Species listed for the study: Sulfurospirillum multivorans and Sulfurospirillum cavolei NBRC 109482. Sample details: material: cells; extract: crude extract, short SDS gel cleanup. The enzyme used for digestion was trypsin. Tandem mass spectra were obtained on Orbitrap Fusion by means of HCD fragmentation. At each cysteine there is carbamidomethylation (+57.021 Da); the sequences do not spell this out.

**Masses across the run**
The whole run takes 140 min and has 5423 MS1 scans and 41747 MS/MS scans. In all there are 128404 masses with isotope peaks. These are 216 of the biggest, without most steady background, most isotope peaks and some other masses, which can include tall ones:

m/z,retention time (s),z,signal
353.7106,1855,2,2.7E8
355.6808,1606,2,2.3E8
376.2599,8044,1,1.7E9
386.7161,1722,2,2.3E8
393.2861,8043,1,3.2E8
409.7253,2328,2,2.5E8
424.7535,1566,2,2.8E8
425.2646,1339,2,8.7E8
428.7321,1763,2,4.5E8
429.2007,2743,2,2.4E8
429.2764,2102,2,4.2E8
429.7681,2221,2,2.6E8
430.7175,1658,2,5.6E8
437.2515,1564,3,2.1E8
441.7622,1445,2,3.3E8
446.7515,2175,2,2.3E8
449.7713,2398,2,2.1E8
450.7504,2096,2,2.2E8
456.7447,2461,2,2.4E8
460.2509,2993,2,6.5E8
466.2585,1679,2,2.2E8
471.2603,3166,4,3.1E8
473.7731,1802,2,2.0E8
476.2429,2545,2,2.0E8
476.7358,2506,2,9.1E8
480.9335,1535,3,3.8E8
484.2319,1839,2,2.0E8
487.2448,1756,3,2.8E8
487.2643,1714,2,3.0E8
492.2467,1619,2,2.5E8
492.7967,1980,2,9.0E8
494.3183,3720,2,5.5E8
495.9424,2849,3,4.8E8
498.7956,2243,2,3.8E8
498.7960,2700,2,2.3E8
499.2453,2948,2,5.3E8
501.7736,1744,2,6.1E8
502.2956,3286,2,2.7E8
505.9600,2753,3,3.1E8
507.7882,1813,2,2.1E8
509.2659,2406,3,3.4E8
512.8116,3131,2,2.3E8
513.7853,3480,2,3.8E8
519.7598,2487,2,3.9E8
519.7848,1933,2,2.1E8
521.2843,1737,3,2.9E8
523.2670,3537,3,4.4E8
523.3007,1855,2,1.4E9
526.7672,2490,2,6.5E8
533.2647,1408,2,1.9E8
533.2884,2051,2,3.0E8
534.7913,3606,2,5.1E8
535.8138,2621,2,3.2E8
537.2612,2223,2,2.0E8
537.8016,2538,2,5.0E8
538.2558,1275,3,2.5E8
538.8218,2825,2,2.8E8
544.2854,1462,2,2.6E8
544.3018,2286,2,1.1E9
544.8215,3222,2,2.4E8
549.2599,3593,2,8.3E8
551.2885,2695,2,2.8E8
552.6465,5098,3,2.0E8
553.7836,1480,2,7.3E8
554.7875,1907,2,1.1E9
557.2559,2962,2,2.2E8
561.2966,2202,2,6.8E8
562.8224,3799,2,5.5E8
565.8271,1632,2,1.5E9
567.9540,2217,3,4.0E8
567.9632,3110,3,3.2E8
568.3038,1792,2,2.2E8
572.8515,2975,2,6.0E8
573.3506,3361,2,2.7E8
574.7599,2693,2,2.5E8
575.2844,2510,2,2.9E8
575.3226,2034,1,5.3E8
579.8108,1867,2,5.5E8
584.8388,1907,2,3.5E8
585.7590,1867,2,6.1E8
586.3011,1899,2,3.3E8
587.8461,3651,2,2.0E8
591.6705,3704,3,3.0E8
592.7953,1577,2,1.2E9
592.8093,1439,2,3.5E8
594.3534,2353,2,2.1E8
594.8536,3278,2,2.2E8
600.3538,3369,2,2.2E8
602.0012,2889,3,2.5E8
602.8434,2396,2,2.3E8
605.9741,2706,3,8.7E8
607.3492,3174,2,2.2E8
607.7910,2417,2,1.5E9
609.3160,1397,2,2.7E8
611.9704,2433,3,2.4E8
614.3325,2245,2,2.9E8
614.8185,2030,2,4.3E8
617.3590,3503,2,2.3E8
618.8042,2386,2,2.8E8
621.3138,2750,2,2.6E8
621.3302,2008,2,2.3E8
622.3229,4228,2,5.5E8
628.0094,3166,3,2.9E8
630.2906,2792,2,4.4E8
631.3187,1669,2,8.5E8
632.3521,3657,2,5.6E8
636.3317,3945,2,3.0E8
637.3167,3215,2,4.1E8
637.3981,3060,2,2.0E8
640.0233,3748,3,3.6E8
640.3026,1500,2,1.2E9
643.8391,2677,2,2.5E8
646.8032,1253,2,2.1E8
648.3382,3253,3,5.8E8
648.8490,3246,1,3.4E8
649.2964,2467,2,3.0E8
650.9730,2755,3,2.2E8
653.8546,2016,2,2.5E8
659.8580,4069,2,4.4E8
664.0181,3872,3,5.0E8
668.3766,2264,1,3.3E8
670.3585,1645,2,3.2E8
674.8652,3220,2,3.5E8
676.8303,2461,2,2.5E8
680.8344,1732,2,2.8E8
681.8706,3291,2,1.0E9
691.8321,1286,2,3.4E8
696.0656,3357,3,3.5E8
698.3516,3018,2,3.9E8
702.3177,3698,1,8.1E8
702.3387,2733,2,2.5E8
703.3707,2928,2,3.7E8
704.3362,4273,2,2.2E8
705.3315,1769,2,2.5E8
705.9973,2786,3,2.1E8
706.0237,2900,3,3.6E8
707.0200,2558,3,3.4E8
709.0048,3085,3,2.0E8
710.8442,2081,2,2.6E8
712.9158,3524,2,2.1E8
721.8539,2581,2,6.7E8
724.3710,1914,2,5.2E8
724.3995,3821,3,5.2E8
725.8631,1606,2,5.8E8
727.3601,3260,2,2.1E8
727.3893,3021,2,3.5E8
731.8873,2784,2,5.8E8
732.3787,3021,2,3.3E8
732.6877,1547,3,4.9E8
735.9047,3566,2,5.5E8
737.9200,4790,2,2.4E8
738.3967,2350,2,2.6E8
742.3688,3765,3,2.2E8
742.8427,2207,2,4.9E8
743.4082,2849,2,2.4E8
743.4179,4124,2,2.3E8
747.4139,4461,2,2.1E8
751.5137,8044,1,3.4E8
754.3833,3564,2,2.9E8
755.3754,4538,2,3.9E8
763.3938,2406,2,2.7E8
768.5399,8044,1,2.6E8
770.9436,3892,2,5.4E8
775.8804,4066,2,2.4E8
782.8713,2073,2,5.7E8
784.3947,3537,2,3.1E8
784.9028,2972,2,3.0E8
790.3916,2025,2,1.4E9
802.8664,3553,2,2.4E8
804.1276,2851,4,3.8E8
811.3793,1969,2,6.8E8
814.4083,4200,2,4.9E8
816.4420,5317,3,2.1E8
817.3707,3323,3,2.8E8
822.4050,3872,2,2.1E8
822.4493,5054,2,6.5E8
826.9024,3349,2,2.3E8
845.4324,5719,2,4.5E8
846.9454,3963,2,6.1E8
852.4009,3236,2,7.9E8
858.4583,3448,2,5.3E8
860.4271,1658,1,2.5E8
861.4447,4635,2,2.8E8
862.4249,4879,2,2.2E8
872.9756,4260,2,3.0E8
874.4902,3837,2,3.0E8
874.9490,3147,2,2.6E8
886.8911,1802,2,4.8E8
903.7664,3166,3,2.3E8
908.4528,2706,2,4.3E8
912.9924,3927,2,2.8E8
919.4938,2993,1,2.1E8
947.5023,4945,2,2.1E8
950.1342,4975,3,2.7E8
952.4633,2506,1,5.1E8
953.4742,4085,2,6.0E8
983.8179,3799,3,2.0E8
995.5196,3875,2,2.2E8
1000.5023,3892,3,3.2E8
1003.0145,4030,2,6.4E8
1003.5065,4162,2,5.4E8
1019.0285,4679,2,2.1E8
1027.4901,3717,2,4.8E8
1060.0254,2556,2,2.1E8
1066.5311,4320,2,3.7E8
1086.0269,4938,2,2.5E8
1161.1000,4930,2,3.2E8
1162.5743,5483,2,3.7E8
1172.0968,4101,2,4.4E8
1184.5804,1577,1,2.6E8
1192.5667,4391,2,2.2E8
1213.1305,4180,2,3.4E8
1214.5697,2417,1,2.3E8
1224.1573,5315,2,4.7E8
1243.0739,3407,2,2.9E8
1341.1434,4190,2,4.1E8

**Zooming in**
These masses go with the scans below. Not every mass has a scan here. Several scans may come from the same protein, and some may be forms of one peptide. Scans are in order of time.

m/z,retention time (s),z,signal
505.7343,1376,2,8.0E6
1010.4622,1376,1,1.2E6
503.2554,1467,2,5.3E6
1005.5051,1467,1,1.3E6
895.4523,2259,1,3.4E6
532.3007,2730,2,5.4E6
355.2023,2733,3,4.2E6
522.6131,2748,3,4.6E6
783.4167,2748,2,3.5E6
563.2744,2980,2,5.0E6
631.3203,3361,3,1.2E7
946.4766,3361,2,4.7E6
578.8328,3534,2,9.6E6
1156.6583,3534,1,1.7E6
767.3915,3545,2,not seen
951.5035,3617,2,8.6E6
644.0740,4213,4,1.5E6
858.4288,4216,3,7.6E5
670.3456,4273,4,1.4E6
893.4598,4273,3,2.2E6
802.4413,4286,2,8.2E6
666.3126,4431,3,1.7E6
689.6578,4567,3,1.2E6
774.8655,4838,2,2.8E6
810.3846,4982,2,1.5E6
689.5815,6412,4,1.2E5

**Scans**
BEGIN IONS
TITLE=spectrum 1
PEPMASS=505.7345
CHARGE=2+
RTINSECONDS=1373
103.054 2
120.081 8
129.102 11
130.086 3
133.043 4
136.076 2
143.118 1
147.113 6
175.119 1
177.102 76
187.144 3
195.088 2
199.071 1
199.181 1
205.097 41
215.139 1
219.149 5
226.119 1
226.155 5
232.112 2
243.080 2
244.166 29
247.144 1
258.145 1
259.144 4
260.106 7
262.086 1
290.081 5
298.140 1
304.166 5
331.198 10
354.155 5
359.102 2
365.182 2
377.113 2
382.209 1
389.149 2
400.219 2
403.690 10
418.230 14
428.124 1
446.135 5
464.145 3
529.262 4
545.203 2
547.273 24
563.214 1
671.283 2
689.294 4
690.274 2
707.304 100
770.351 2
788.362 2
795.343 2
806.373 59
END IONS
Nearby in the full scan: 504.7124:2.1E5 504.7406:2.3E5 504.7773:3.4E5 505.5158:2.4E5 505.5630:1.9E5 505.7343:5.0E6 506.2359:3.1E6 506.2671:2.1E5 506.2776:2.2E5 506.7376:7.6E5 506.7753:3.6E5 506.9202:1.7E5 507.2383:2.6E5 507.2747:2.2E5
Peak identities: {"147.113": "y1", "244.166": "y2", "331.198": "y3", "418.230": "y4", "547.273": "y5", "707.304": "y6", "354.155": "y6++", "806.373": "y7", "403.690": "y7++", "205.097": "b2", "304.166": "b3", "129.102": "y1-H2O", "130.086": "y1-NH3", "226.155": "y2-H2O", "400.219": "y4-H2O", "529.262": "y5-H2O", "689.294": "y6-H2O", "690.274": "y6-NH3", "788.362": "y7-H2O", "177.102": "a2", "219.149": "int(FV-CO)", "232.112": "int(VC-CO)", "247.144": "int(FV)", "260.106": "int(VC)", "262.086": "int(CE-CO)", "290.081": "int(CE)", "359.102": "int(CES-H2O)", "377.113": "int(CES)", "389.149": "int(VCE)", "464.145": "int(CESS)", "120.081": "immonium F", "133.043": "immonium C(cam)"}
Interpretation: GFVCESSPK, secure

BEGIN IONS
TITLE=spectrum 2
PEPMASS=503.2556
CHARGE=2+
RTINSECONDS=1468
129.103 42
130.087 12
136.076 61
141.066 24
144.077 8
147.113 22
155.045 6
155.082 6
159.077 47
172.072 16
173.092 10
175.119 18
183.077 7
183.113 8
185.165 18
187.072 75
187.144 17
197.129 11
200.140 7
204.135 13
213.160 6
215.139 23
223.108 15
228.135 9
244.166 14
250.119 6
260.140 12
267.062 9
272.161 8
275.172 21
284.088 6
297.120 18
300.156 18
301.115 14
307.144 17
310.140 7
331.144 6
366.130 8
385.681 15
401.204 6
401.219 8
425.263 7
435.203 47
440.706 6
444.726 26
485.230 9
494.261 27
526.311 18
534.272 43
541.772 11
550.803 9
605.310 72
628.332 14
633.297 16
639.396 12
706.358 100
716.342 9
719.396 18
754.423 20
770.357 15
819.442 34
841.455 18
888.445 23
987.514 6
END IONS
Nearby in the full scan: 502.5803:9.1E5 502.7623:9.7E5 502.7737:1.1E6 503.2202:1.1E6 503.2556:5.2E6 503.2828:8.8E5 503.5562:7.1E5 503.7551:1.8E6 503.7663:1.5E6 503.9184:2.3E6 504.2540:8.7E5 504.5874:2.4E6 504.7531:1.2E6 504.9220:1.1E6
Peak identities: {"147.113": "y1", "204.135": "y2", "275.172": "y3", "435.203": "y4", "534.272": "y5", "605.310": "y6", "706.358": "y7", "819.442": "y8", "187.072": "b2", "300.156": "b3", "401.204": "b4", "129.103": "y1-H2O", "130.087": "y1-NH3", "401.219": "y8-H2O++", "159.077": "a2", "272.161": "a3", "155.082": "int(TA-H2O)", "173.092": "int(TA)", "187.144": "int(LT-CO)", "197.129": "int(LT-H2O)", "215.139": "int(LT)", "331.144": "int(AVC)"}
Interpretation: GELTAVCAGK, secure

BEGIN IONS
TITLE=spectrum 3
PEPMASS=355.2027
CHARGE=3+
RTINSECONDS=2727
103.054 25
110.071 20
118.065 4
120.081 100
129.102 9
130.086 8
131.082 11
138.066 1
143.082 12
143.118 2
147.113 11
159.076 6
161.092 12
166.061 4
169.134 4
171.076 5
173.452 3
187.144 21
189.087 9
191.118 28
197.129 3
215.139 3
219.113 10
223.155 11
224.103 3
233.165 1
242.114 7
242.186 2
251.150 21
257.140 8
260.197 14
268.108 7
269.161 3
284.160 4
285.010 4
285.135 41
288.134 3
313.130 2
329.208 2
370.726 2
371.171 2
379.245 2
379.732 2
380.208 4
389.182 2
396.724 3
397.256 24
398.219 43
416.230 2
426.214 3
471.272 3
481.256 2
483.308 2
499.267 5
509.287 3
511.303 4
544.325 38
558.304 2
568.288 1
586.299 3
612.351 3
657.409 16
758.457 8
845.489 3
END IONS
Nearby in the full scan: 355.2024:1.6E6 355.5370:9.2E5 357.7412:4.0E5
Peak identities: {"147.113": "y1", "260.197": "y2", "397.256": "y3", "544.325": "y4", "657.409": "y5", "329.208": "y5++", "758.457": "y6", "379.732": "y6++", "845.489": "y7", "219.113": "b2", "129.102": "y1-H2O", "130.086": "y1-NH3", "242.186": "y2-H2O", "379.245": "y3-H2O", "370.726": "y6-H2O++", "288.134": "b3-H2O", "389.182": "b4-H2O", "191.118": "a2", "131.082": "int(AS-CO)", "159.076": "int(AS)", "161.092": "int(ST-CO)", "171.076": "int(ST-H2O)", "187.144": "int(TI-CO)", "189.087": "int(ST)", "197.129": "int(TI-H2O)", "215.139": "int(TI)", "223.155": "int(HL-CO)", "251.150": "int(HL)", "257.140": "int(FH-CO)", "285.135": "int(FH)", "398.219": "int(IFH)", "499.267": "int(TIFH)", "511.303": "int(IFHL)", "110.071": "immonium H", "120.081": "immonium F"}
Interpretation: FASTIFHLK, secure

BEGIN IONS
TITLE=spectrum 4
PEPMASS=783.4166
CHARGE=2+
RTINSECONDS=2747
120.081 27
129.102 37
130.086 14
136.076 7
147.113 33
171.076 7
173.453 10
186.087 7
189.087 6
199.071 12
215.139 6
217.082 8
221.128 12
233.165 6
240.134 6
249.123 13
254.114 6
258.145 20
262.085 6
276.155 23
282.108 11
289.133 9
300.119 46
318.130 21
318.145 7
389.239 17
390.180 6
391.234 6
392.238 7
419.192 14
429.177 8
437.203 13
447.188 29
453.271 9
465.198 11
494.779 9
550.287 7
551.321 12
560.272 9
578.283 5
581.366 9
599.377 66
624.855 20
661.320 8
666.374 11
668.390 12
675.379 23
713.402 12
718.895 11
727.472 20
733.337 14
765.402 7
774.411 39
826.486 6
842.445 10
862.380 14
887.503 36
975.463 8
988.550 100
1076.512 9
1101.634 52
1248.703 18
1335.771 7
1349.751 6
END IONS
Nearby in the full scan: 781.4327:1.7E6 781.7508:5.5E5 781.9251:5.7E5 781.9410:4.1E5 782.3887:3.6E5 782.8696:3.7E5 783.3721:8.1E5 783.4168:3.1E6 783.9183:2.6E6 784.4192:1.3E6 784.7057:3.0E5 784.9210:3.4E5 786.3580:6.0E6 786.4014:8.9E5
Peak identities: {"147.113": "y1", "276.155": "y2", "389.239": "y3", "599.377": "y5", "727.472": "y6", "887.503": "y7", "988.550": "y8", "494.779": "y8++", "1101.634": "y9", "551.321": "y9++", "1248.703": "y10", "624.855": "y10++", "1349.751": "y11", "675.379": "y11++", "718.895": "y12++", "217.082": "b2", "318.130": "b3", "465.198": "b4", "578.283": "b5", "129.102": "y1-H2O", "130.086": "y1-NH3", "258.145": "y2-H2O", "581.366": "y5-H2O", "666.374": "y11-H2O++", "199.071": "b2-H2O", "300.119": "b3-H2O", "447.188": "b4-H2O", "560.272": "b5-H2O", "661.320": "b6-H2O", "189.087": "a2", "437.203": "a4", "550.287": "a5", "774.411": "p-H2O++", "215.139": "int(LT)", "221.128": "int(TF-CO)", "249.123": "int(TF)", "262.085": "int(TC)", "289.133": "int(CK)", "390.180": "int(TCK)", "453.271": "int(PLLE)", "120.081": "immonium F"}
Interpretation: ESTFLTCKPLLEK, secure

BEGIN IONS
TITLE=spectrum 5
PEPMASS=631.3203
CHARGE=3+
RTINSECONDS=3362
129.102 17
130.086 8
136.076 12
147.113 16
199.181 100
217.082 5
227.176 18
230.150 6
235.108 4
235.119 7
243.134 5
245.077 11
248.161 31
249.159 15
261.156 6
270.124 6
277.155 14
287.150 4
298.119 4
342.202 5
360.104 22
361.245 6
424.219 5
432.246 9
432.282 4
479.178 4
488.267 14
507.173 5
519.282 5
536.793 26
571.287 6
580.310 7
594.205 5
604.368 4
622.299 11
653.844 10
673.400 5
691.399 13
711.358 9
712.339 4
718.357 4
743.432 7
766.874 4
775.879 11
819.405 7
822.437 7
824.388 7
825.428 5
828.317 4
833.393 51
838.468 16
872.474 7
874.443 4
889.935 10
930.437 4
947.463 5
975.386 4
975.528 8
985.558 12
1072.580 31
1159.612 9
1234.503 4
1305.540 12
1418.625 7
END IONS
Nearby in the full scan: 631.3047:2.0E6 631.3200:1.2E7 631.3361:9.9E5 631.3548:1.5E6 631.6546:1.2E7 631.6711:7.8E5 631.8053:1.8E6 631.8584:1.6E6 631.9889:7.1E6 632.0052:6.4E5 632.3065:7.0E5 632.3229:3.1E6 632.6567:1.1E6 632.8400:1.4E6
Peak identities: {"147.113": "y1", "248.161": "y2", "361.245": "y3", "432.282": "y4", "604.368": "y6", "691.399": "y7", "838.468": "y8", "975.528": "y9", "488.267": "y9++", "1072.580": "y10", "536.793": "y10++", "1159.612": "y11", "580.310": "y11++", "653.844": "y12++", "711.358": "y13++", "775.879": "y14++", "833.393": "y15++", "889.935": "y16++", "227.176": "b2", "342.202": "b3", "129.102": "y1-H2O", "130.086": "y1-NH3", "230.150": "y2-H2O", "766.874": "y14-H2O++", "824.388": "y15-H2O++", "199.181": "a2", "217.082": "int(DE-CO)", "235.108": "int(FS)", "235.119": "int(PH)", "245.077": "int(DE)", "360.104": "int(DED)", "479.178": "int(EDFS)", "507.173": "int(DEDF)"}
Interpretation: LIDEDFSPHFSTAAITK, secure

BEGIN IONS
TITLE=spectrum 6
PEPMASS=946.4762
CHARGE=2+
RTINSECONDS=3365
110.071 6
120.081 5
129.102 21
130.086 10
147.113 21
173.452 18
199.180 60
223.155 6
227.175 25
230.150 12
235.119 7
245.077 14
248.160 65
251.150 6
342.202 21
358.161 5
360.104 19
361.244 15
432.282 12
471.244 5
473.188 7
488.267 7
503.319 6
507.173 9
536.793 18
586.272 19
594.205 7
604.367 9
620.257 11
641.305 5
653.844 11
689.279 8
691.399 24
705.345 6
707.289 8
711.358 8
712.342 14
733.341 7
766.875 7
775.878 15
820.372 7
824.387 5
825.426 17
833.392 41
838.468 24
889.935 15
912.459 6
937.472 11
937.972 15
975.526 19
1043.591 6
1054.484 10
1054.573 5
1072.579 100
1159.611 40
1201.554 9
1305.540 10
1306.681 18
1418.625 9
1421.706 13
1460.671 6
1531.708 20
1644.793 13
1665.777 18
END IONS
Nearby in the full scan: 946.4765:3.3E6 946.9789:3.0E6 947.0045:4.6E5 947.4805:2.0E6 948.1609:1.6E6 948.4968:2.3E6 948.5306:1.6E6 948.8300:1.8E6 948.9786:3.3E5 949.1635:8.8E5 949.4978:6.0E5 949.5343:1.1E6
Same neutral mass as scan 5, in a different charge state and at about the same time. Recurring here: scan 5's y10, y10++, y11, y12++, y13++, y14++, y15++ and y16++.
Peak identities: {"147.113": "y1", "248.160": "y2", "361.244": "y3", "432.282": "y4", "503.319": "y5", "604.367": "y6", "691.399": "y7", "838.468": "y8", "975.526": "y9", "488.267": "y9++", "1072.579": "y10", "536.793": "y10++", "1159.611": "y11", "1306.681": "y12", "653.844": "y12++", "1421.706": "y13", "711.358": "y13++", "775.878": "y14++", "1665.777": "y15", "833.392": "y15++", "889.935": "y16++", "227.175": "b2", "342.202": "b3", "471.244": "b4", "586.272": "b5", "733.341": "b6", "820.372": "b7", "1054.484": "b9", "1201.554": "b10", "1460.671": "b13", "1531.708": "b14", "1644.793": "b15", "129.102": "y1-H2O", "130.086": "y1-NH3", "230.150": "y2-H2O", "1054.573": "y10-H2O", "766.875": "y14-H2O++", "824.387": "y15-H2O++", "199.180": "a2", "705.345": "a6", "937.472": "p-H2O++", "937.972": "p-NH3++", "235.119": "int(PH)", "245.077": "int(DE)", "358.161": "int(IDE)", "360.104": "int(DED)", "473.188": "int(IDED)", "507.173": "int(DEDF)", "641.305": "int(PHFSTA)", "110.071": "immonium H", "120.081": "immonium F"}
Interpretation: LIDEDFSPHFSTAAITK, secure

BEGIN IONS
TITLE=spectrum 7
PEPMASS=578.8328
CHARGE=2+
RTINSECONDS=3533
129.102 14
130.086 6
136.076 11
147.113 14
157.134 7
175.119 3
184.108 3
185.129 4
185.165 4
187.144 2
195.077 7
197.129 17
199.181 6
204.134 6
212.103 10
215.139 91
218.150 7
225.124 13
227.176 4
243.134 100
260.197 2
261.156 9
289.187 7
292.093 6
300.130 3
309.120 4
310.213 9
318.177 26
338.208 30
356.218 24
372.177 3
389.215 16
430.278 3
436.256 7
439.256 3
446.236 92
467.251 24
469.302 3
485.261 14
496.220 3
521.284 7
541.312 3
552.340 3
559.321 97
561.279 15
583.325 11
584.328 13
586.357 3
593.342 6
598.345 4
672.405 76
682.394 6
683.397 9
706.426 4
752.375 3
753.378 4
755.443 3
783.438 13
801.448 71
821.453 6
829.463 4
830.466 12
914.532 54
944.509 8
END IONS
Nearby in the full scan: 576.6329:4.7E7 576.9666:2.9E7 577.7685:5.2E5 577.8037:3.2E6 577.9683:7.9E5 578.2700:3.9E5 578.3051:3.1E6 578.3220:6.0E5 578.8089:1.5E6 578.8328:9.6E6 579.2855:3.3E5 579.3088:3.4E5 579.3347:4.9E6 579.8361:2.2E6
Peak identities: {"147.113": "y1", "204.134": "y2", "261.156": "y3", "318.177": "y4", "389.215": "y5", "446.236": "y6", "559.321": "y7", "672.405": "y8", "801.448": "y9", "914.532": "y10", "243.134": "b2", "356.218": "b3", "485.261": "b4", "598.345": "b5", "129.102": "y1-H2O", "130.086": "y1-NH3", "783.438": "y9-H2O", "225.124": "b2-H2O", "338.208": "b3-H2O", "467.251": "b4-H2O", "215.139": "a2", "199.181": "int(LL-CO)", "227.176": "int(LL)", "469.302": "int(LLEI)"}
Interpretation: ELLEILGAGGGK, secure

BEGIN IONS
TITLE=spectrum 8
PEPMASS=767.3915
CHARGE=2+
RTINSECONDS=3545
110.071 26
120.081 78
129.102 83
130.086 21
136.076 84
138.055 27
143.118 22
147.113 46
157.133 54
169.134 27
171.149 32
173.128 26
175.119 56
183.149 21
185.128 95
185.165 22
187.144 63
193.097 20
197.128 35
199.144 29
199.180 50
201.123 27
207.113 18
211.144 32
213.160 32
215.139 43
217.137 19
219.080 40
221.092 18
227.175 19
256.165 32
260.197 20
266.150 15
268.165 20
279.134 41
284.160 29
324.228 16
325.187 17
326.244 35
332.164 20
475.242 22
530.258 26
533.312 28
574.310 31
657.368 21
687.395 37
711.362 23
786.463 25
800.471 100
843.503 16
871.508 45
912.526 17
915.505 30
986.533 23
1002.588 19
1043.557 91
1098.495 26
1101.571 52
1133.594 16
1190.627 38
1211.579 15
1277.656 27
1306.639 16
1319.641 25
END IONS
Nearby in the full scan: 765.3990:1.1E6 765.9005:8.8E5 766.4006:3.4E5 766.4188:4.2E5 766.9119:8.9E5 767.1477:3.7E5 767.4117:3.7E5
Peak identities: {"175.119": "y1", "475.242": "y3", "574.310": "y4", "687.395": "y5", "786.463": "y6", "915.505": "y7", "1101.571": "y9", "1319.641": "y11", "215.139": "b2", "197.128": "b2-H2O", "284.160": "b3-H2O", "187.144": "a2"}
Interpretation: LTSMGEEVIVWNR, secure
Further peaks fit a co-eluting peptide: IAASFGDAPAVCIIK (2+, m/z 766.91): y1 147.113, b2 185.128, b3 256.165, y2 260.197, y4 533.312, y7 800.471, y8 871.508, y9 986.533, y10 1043.557, y11 1190.627, y12 1277.656

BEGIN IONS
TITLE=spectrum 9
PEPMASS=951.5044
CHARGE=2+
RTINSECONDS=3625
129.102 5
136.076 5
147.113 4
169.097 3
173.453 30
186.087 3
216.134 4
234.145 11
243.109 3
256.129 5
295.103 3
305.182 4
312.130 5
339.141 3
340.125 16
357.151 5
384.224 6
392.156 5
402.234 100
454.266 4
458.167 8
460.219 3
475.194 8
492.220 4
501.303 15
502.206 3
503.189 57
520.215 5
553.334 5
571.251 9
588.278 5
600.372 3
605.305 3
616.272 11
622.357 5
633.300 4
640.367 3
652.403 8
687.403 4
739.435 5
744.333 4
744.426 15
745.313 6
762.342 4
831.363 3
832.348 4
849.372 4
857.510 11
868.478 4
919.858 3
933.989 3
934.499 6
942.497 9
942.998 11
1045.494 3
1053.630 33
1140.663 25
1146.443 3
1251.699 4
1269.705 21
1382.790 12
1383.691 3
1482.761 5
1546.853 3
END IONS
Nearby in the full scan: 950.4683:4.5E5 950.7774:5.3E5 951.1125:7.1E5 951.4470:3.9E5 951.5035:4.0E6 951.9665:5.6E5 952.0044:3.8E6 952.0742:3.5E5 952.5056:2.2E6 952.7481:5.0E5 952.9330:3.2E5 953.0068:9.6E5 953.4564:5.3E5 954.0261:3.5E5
Peak identities: {"147.113": "y1", "234.145": "y2", "305.182": "y3", "402.234": "y4", "501.303": "y5", "600.372": "y6", "687.403": "y7", "744.426": "y8", "857.510": "y9", "1053.630": "y11", "1140.663": "y12", "1269.705": "y13", "1382.790": "y14", "186.087": "b2", "243.109": "b3", "357.151": "b4", "520.215": "b5", "633.300": "b6", "762.342": "b7", "849.372": "b8", "1045.494": "b10", "129.102": "y1-H2O", "216.134": "y2-H2O", "384.224": "y4-H2O", "1251.699": "y13-H2O", "339.141": "b4-H2O", "340.125": "b4-NH3", "502.206": "b5-H2O", "503.189": "b5-NH3", "616.272": "b6-NH3", "744.333": "b7-H2O", "745.313": "b7-NH3", "831.363": "b8-H2O", "832.348": "b8-NH3", "1383.691": "b14-H2O", "1482.761": "b15-H2O", "492.220": "a5", "605.305": "a6", "942.497": "p-H2O++", "169.097": "int(PA)", "256.129": "int(PAS)", "392.156": "int(GGNY)", "454.266": "int(PVLGS)", "553.334": "int(PVLGSV)", "136.076": "immonium Y", "942.998": "p-H2O++ iso1"}
Interpretation: QGGNYLESPVLGSVVPASK, secure

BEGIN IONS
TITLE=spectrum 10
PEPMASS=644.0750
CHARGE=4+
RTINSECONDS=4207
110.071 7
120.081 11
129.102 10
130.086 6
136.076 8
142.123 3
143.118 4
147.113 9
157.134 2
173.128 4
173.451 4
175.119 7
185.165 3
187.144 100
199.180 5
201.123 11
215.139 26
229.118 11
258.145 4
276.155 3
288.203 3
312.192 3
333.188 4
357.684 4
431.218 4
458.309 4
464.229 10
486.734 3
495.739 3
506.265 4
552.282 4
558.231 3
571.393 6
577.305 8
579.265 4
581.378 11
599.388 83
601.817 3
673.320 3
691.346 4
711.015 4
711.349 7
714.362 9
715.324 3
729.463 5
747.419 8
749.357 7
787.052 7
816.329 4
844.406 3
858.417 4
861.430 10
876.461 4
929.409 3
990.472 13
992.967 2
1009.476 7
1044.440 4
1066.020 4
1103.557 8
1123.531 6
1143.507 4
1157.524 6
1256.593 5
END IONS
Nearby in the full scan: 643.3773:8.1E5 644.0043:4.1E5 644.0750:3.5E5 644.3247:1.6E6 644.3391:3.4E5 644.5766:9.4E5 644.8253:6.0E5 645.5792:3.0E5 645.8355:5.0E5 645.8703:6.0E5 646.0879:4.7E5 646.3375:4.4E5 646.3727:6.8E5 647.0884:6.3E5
Peak identities: {"147.113": "y1", "276.155": "y2", "506.265": "y4", "577.305": "y5", "714.362": "y6", "357.684": "y6++", "861.430": "y7", "431.218": "y7++", "990.472": "y8", "495.739": "y8++", "1103.557": "y9", "552.282": "y9++", "601.817": "y10++", "858.417": "y14++", "1009.476": "y17++", "673.320": "y17+++", "1066.020": "y18++", "711.015": "y18+++", "1123.531": "y19++", "749.357": "y19+++", "787.052": "y20+++", "215.139": "b2", "129.102": "y1-H2O", "130.086": "y1-NH3", "258.145": "y2-H2O", "844.406": "y7-NH3", "486.734": "y8-H2O++", "187.144": "a2", "173.128": "int(LS-CO)", "201.123": "int(LS)", "229.118": "int(ID)", "110.071": "immonium H", "120.081": "immonium F", "711.349": "y18+++ iso1"}
Interpretation: TIIDLSTNHFNDVIEFHAMVEK, secure

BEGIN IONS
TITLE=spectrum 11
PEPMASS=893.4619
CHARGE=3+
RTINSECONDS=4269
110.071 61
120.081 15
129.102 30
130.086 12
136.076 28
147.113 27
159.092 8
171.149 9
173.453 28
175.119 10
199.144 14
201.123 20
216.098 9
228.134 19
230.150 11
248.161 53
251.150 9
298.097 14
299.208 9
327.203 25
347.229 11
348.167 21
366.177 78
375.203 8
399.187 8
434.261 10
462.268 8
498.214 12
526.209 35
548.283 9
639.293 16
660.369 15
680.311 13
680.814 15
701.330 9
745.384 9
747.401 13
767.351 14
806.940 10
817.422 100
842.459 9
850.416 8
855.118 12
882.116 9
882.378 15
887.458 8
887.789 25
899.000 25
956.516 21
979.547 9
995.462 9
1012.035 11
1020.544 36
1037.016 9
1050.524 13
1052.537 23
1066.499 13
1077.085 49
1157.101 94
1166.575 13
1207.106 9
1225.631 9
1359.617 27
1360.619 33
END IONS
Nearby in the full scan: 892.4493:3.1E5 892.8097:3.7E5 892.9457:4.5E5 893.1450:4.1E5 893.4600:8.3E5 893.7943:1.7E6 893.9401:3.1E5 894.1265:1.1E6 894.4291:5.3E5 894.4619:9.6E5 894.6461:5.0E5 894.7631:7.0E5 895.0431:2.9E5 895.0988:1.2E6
Peak identities: {"147.113": "y1", "248.161": "y2", "347.229": "y3", "434.261": "y4", "979.547": "y9", "806.940": "y14++", "842.459": "y15++", "899.000": "y16++", "956.516": "y17++", "1020.544": "y18++", "1077.085": "y19++", "1157.101": "y20++", "1225.631": "y21++", "817.422": "y21+++", "855.118": "y22+++", "366.177": "b3", "526.209": "b4", "639.293": "b5", "767.351": "b6", "882.378": "b7", "995.462": "b8", "1066.499": "b9", "850.416": "b14++", "1037.016": "b17++", "1166.575": "b20++", "129.102": "y1-H2O", "130.086": "y1-NH3", "230.150": "y2-H2O", "1012.035": "y18-NH3++", "348.167": "b3-H2O", "1207.106": "b21-H2O++", "201.123": "a2", "498.214": "a4", "887.458": "p-H2O+++", "887.789": "p-NH3+++", "228.134": "int(LN)", "251.150": "int(LH)", "298.097": "int(HC)", "110.071": "immonium H", "136.076": "immonium Y"}
Interpretation: DLHCLQDLAYSLNRPLYTASVTK, secure

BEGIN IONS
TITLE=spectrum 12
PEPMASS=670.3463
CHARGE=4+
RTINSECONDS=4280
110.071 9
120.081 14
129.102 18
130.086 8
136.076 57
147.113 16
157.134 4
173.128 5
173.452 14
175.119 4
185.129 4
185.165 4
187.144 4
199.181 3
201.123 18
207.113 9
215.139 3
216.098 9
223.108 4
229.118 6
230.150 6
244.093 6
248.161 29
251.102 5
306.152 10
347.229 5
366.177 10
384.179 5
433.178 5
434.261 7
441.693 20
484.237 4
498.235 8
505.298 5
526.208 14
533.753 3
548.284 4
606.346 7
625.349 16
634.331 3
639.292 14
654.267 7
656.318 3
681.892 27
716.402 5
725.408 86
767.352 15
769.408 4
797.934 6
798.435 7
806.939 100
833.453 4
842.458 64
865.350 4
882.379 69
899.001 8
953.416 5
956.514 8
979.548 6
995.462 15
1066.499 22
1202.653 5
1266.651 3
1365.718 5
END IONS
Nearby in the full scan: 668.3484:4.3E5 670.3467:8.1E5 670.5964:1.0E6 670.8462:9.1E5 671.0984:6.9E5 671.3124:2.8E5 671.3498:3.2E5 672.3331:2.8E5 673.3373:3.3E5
The same neutral mass as scan 11, in a different charge state and at about the same time. Shared peaks include that scan's y2, y3, y4, y9, y14++, y15++, y16++ and y17++.
Peak identities: {"147.113": "y1", "248.161": "y2", "347.229": "y3", "434.261": "y4", "505.298": "y5", "606.346": "y6", "769.408": "y7", "979.548": "y9", "625.349": "y11++", "681.892": "y12++", "725.408": "y13++", "806.939": "y14++", "842.458": "y15++", "899.001": "y16++", "956.514": "y17++", "229.118": "b2", "366.177": "b3", "526.208": "b4", "639.292": "b5", "767.352": "b6", "384.179": "b6++", "882.379": "b7", "441.693": "b7++", "995.462": "b8", "498.235": "b8++", "1066.499": "b9", "533.753": "b9++", "129.102": "y1-H2O", "130.086": "y1-NH3", "230.150": "y2-H2O", "716.402": "y13-H2O++", "797.934": "y14-H2O++", "833.453": "y15-H2O++", "865.350": "b7-NH3", "433.178": "b7-NH3++", "201.123": "a2", "157.134": "int(LA-CO)", "185.129": "int(LA)", "216.098": "int(QD-CO)", "223.108": "int(YS-CO)", "244.093": "int(QD)", "251.102": "int(YS)", "110.071": "immonium H", "136.076": "immonium Y", "798.435": "y14-H2O++ iso1"}
Interpretation: DLHCLQDLAYSLNRPLYTASVTK, secure

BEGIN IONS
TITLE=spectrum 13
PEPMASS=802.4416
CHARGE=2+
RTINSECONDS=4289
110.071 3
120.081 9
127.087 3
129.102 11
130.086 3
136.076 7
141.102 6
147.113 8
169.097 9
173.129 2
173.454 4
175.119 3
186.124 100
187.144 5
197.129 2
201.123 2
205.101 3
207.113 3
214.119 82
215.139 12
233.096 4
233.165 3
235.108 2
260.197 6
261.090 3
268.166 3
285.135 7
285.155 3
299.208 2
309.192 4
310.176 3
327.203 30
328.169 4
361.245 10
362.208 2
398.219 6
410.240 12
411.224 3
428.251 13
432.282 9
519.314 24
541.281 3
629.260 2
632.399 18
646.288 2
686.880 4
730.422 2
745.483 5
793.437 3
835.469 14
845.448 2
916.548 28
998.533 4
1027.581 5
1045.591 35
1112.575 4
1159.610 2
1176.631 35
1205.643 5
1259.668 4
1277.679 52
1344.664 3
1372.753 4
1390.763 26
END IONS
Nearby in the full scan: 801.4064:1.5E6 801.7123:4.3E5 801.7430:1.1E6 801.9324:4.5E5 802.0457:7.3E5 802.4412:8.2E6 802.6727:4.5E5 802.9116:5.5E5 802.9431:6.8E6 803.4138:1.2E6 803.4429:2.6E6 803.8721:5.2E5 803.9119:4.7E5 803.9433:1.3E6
Peak identities: {"147.113": "y1", "260.197": "y2", "361.245": "y3", "432.282": "y4", "519.314": "y5", "632.399": "y6", "745.483": "y7", "916.548": "y9", "1045.591": "y10", "1176.631": "y11", "1277.679": "y12", "1390.763": "y13", "214.119": "b2", "327.203": "b3", "428.251": "b4", "129.102": "y1-H2O", "130.086": "y1-NH3", "1027.581": "y10-H2O", "1159.610": "y11-NH3", "1259.668": "y12-H2O", "1372.753": "y13-H2O", "686.880": "y13-H2O++", "309.192": "b3-H2O", "310.176": "b3-NH3", "410.240": "b4-H2O", "411.224": "b4-NH3", "541.281": "b5-H2O", "186.124": "a2", "299.208": "a3", "793.437": "p-H2O++", "173.129": "int(LS-CO)", "187.144": "int(LT-CO)", "197.129": "int(LT-H2O)", "201.123": "int(LS)", "205.101": "int(TM-CO)", "215.139": "int(LT)", "233.096": "int(TM)", "261.090": "int(ME)", "285.155": "int(NGL)"}
Interpretation: NVLTMENGLLSATLK, secure

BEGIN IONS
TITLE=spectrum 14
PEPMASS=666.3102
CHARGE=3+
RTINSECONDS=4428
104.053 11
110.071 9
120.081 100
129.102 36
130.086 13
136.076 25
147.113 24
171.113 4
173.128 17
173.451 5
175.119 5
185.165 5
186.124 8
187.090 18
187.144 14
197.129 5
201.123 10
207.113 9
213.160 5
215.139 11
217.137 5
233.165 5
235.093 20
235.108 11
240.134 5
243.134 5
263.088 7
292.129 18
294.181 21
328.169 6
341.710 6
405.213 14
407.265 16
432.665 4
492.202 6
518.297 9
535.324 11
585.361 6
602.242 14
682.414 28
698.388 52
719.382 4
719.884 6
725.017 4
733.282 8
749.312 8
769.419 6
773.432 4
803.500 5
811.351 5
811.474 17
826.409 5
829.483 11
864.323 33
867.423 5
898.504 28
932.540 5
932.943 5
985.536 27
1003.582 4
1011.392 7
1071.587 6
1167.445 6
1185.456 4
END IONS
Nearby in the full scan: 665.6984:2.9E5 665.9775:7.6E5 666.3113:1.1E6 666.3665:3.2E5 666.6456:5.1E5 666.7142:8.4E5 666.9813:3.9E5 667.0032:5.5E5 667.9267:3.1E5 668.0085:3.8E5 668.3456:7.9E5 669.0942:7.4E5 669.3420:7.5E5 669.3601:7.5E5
Peak identities: {"147.113": "y1", "294.181": "y2", "407.265": "y3", "535.324": "y4", "698.388": "y5", "811.474": "y6", "898.504": "y7", "985.536": "y8", "867.423": "y15++", "932.943": "y16++", "263.088": "b2", "864.323": "b8", "432.665": "b8++", "1011.392": "b9", "1185.456": "b11", "129.102": "y1-H2O", "130.086": "y1-NH3", "518.297": "y4-NH3", "602.242": "b6-H2O", "1167.445": "b11-H2O", "235.093": "a2", "173.128": "int(SI-CO)", "186.124": "int(GK)", "201.123": "int(SI)", "207.113": "int(FS-CO)", "235.108": "int(FS)", "292.129": "int(YQ)", "405.213": "int(IYQ)", "104.053": "immonium M", "120.081": "immonium F", "136.076": "immonium Y"}
Interpretation: MMGKGDEDFSSIYQLFK at M+1, secure

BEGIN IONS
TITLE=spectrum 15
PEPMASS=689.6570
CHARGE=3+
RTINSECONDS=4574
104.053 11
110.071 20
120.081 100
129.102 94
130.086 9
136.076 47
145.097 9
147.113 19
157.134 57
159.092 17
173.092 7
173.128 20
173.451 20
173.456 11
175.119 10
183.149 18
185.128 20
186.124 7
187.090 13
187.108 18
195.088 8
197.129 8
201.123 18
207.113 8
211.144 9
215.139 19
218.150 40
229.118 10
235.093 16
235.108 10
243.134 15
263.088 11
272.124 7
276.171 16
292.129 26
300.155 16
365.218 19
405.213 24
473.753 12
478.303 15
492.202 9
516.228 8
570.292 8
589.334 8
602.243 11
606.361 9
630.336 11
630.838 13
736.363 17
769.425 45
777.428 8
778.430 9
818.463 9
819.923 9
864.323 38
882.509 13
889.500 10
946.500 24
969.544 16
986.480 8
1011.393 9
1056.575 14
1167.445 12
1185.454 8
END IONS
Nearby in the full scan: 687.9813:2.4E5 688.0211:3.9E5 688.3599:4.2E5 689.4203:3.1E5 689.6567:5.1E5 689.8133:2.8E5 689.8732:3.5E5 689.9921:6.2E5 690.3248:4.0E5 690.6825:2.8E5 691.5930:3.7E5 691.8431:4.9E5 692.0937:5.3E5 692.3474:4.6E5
Peak identities: {"218.150": "y2", "365.218": "y3", "478.303": "y4", "606.361": "y5", "769.425": "y6", "882.509": "y7", "969.544": "y8", "1056.575": "y9", "263.088": "b2", "864.323": "b8", "1011.393": "b9", "1185.454": "b11", "201.123": "y2-NH3", "589.334": "y5-NH3", "602.243": "b6-H2O", "1167.445": "b11-H2O", "235.093": "a2", "405.213": "int(IYQ)", "104.053": "immonium M", "120.081": "immonium F", "136.076": "immonium Y"}
Interpretation: MMGKGDEDFSSIYQLFKA, secure

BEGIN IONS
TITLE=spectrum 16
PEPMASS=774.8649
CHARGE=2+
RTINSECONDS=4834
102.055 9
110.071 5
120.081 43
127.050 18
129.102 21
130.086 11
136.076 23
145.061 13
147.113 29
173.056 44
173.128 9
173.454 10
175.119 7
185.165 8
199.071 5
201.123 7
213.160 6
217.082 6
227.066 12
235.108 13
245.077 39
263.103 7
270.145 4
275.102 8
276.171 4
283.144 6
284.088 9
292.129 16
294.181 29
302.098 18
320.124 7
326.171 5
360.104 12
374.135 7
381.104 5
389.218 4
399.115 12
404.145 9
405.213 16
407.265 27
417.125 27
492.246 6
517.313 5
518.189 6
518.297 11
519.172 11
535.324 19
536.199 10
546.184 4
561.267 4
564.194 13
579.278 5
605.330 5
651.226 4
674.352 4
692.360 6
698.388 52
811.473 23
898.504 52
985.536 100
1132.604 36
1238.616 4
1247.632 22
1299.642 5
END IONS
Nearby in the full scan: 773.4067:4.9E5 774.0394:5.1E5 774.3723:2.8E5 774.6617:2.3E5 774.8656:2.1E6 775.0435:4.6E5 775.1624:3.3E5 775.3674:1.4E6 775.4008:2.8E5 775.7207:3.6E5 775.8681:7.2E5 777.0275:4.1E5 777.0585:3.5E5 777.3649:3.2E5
Peak identities: {"147.113": "y1", "294.181": "y2", "407.265": "y3", "535.324": "y4", "698.388": "y5", "811.473": "y6", "898.504": "y7", "985.536": "y8", "1132.604": "y9", "1247.632": "y10", "173.056": "b2", "302.098": "b3", "417.125": "b4", "564.194": "b5", "651.226": "b6", "129.102": "y1-H2O", "130.086": "y1-NH3", "276.171": "y2-H2O", "517.313": "y4-H2O", "518.297": "y4-NH3", "284.088": "b3-H2O", "399.115": "b4-H2O", "546.184": "b5-H2O", "145.061": "a2", "536.199": "a5", "173.128": "int(SI-CO)", "201.123": "int(SI)", "217.082": "int(DE-CO)", "227.066": "int(DE-H2O)", "235.108": "int(FS)", "245.077": "int(DE)", "263.103": "int(DF)", "292.129": "int(YQ)", "360.104": "int(DED)", "389.218": "int(QLF)", "405.213": "int(IYQ)", "492.246": "int(SIYQ)", "102.055": "immonium E", "120.081": "immonium F", "136.076": "immonium Y"}
Interpretation: GDEDFSSIYQLFK, secure

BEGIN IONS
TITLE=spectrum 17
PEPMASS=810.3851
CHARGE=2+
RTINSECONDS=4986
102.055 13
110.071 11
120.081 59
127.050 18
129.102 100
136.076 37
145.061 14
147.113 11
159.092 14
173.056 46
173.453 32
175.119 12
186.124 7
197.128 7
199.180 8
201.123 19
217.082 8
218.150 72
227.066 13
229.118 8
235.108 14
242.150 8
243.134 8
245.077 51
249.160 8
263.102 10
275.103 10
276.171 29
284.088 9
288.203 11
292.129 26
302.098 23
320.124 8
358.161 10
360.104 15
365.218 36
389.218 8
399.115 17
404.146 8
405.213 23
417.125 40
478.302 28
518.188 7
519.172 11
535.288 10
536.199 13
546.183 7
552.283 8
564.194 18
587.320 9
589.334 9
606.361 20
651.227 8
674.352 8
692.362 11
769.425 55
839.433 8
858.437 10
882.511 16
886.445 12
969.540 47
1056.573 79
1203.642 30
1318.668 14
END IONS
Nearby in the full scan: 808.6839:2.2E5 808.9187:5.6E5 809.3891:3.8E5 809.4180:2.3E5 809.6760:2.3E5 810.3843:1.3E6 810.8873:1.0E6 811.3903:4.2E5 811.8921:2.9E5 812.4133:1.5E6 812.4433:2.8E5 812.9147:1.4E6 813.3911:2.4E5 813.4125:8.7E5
Against scan 16, this peptide measures about 71.04 Da heavier. Recurring here: scan 16's b2, b3, b4, b5 and b6. Shifted by that mass: that scan's y1 to 218.150 (y2 here), y2 to 365.218 (y3 here), y3 to 478.302 (y4 here), y4 to 606.361 (y5 here), y5 to 769.425 (y6 here).
Peak identities: {"218.150": "y2", "365.218": "y3", "478.302": "y4", "606.361": "y5", "769.425": "y6", "882.511": "y7", "969.540": "y8", "1056.573": "y9", "1203.642": "y10", "1318.668": "y11", "173.056": "b2", "302.098": "b3", "417.125": "b4", "564.194": "b5", "651.227": "b6", "201.123": "y2-NH3", "589.334": "y5-NH3", "284.088": "b3-H2O", "399.115": "b4-H2O", "546.183": "b5-H2O", "145.061": "a2", "536.199": "a5", "217.082": "int(DE-CO)", "227.066": "int(DE-H2O)", "235.108": "int(FS)", "242.150": "int(QL)", "245.077": "int(DE)", "263.102": "int(DF)", "276.171": "int(FK)", "292.129": "int(YQ)", "360.104": "int(DED)", "389.218": "int(QLF)", "405.213": "int(IYQ)", "552.283": "int(YQLF)", "102.055": "immonium E", "120.081": "immonium F", "136.076": "immonium Y"}
Interpretation: GDEDFSSIYQLFKA, secure

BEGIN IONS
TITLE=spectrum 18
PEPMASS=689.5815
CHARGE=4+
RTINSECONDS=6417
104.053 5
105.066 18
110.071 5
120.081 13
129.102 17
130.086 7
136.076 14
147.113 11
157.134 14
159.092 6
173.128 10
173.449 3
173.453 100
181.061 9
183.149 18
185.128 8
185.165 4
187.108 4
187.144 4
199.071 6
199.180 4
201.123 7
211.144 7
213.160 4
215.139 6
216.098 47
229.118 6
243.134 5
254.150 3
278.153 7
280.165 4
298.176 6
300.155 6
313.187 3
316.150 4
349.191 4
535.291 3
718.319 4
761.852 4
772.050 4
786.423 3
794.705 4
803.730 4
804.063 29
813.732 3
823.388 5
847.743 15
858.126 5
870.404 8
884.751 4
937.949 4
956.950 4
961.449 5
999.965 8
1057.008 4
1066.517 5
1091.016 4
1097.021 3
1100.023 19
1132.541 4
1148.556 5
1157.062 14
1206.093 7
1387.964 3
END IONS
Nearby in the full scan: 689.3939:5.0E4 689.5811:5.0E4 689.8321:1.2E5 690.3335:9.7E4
Peak identities: none made
Interpretation: no confident match

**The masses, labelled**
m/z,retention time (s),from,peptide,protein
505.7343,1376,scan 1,GFVCESSPK,Oxidoreductase (A0AA86DZ10)
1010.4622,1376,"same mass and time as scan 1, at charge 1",GFVCESSPK,Oxidoreductase (A0AA86DZ10)
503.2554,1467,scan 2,GELTAVCAGK,Oxidoreductase (A0AA86DZ10)
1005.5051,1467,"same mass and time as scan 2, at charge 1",GELTAVCAGK,Oxidoreductase (A0AA86DZ10)
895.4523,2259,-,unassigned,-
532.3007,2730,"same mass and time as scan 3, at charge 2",FASTIFHLK,Oxidoreductase (A0AA86DZ10)
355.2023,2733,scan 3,FASTIFHLK,Oxidoreductase (A0AA86DZ10)
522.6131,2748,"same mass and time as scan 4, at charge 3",ESTFLTCKPLLEK,Oxidoreductase (A0AA86DZ10)
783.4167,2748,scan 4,ESTFLTCKPLLEK,Oxidoreductase (A0AA86DZ10)
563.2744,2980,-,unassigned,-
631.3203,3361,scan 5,LIDEDFSPHFSTAAITK,Oxidoreductase (A0AA86DZ10)
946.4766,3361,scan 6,LIDEDFSPHFSTAAITK,Oxidoreductase (A0AA86DZ10)
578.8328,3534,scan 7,ELLEILGAGGGK,Oxidoreductase (A0AA86DZ10)
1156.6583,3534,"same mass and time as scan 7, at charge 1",ELLEILGAGGGK,Oxidoreductase (A0AA86DZ10)
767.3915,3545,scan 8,LTSMGEEVIVWNR,Oxidoreductase (A0AA86DZ10)
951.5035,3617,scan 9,QGGNYLESPVLGSVVPASK,Oxidoreductase (A0AA86DZ10)
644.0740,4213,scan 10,TIIDLSTNHFNDVIEFHAMVEK,Oxidoreductase (A0AA86DZ10)
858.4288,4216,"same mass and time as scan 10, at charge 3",TIIDLSTNHFNDVIEFHAMVEK,Oxidoreductase (A0AA86DZ10)
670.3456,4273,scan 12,DLHCLQDLAYSLNRPLYTASVTK,Oxidoreductase (A0AA86DZ10)
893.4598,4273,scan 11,DLHCLQDLAYSLNRPLYTASVTK,Oxidoreductase (A0AA86DZ10)
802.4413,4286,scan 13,NVLTMENGLLSATLK,Oxidoreductase (A0AA86DZ10)
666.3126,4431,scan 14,MMGKGDEDFSSIYQLFK at M+1,Oxidoreductase (A0AA86DZ10)
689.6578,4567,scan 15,MMGKGDEDFSSIYQLFKA,Oxidoreductase (A0AA86DZ10)
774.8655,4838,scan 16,GDEDFSSIYQLFK,Oxidoreductase (A0AA86DZ10)
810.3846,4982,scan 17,GDEDFSSIYQLFKA,Oxidoreductase (A0AA86DZ10)
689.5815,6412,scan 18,unassigned,-

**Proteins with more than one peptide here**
- Scans 1, 2, 3, 4, 5, 6, 7, 8, 9, 10, 11, 12, 13, 14, 15, 16 and 17: 15 peptides of Oxidoreductase (SMUL_0968, A0AA86DZ10). These scans cover residues 19-31, 40-48, 69-83, 86-158, 197-208, 219-258 and 266-283 of its 283 residues.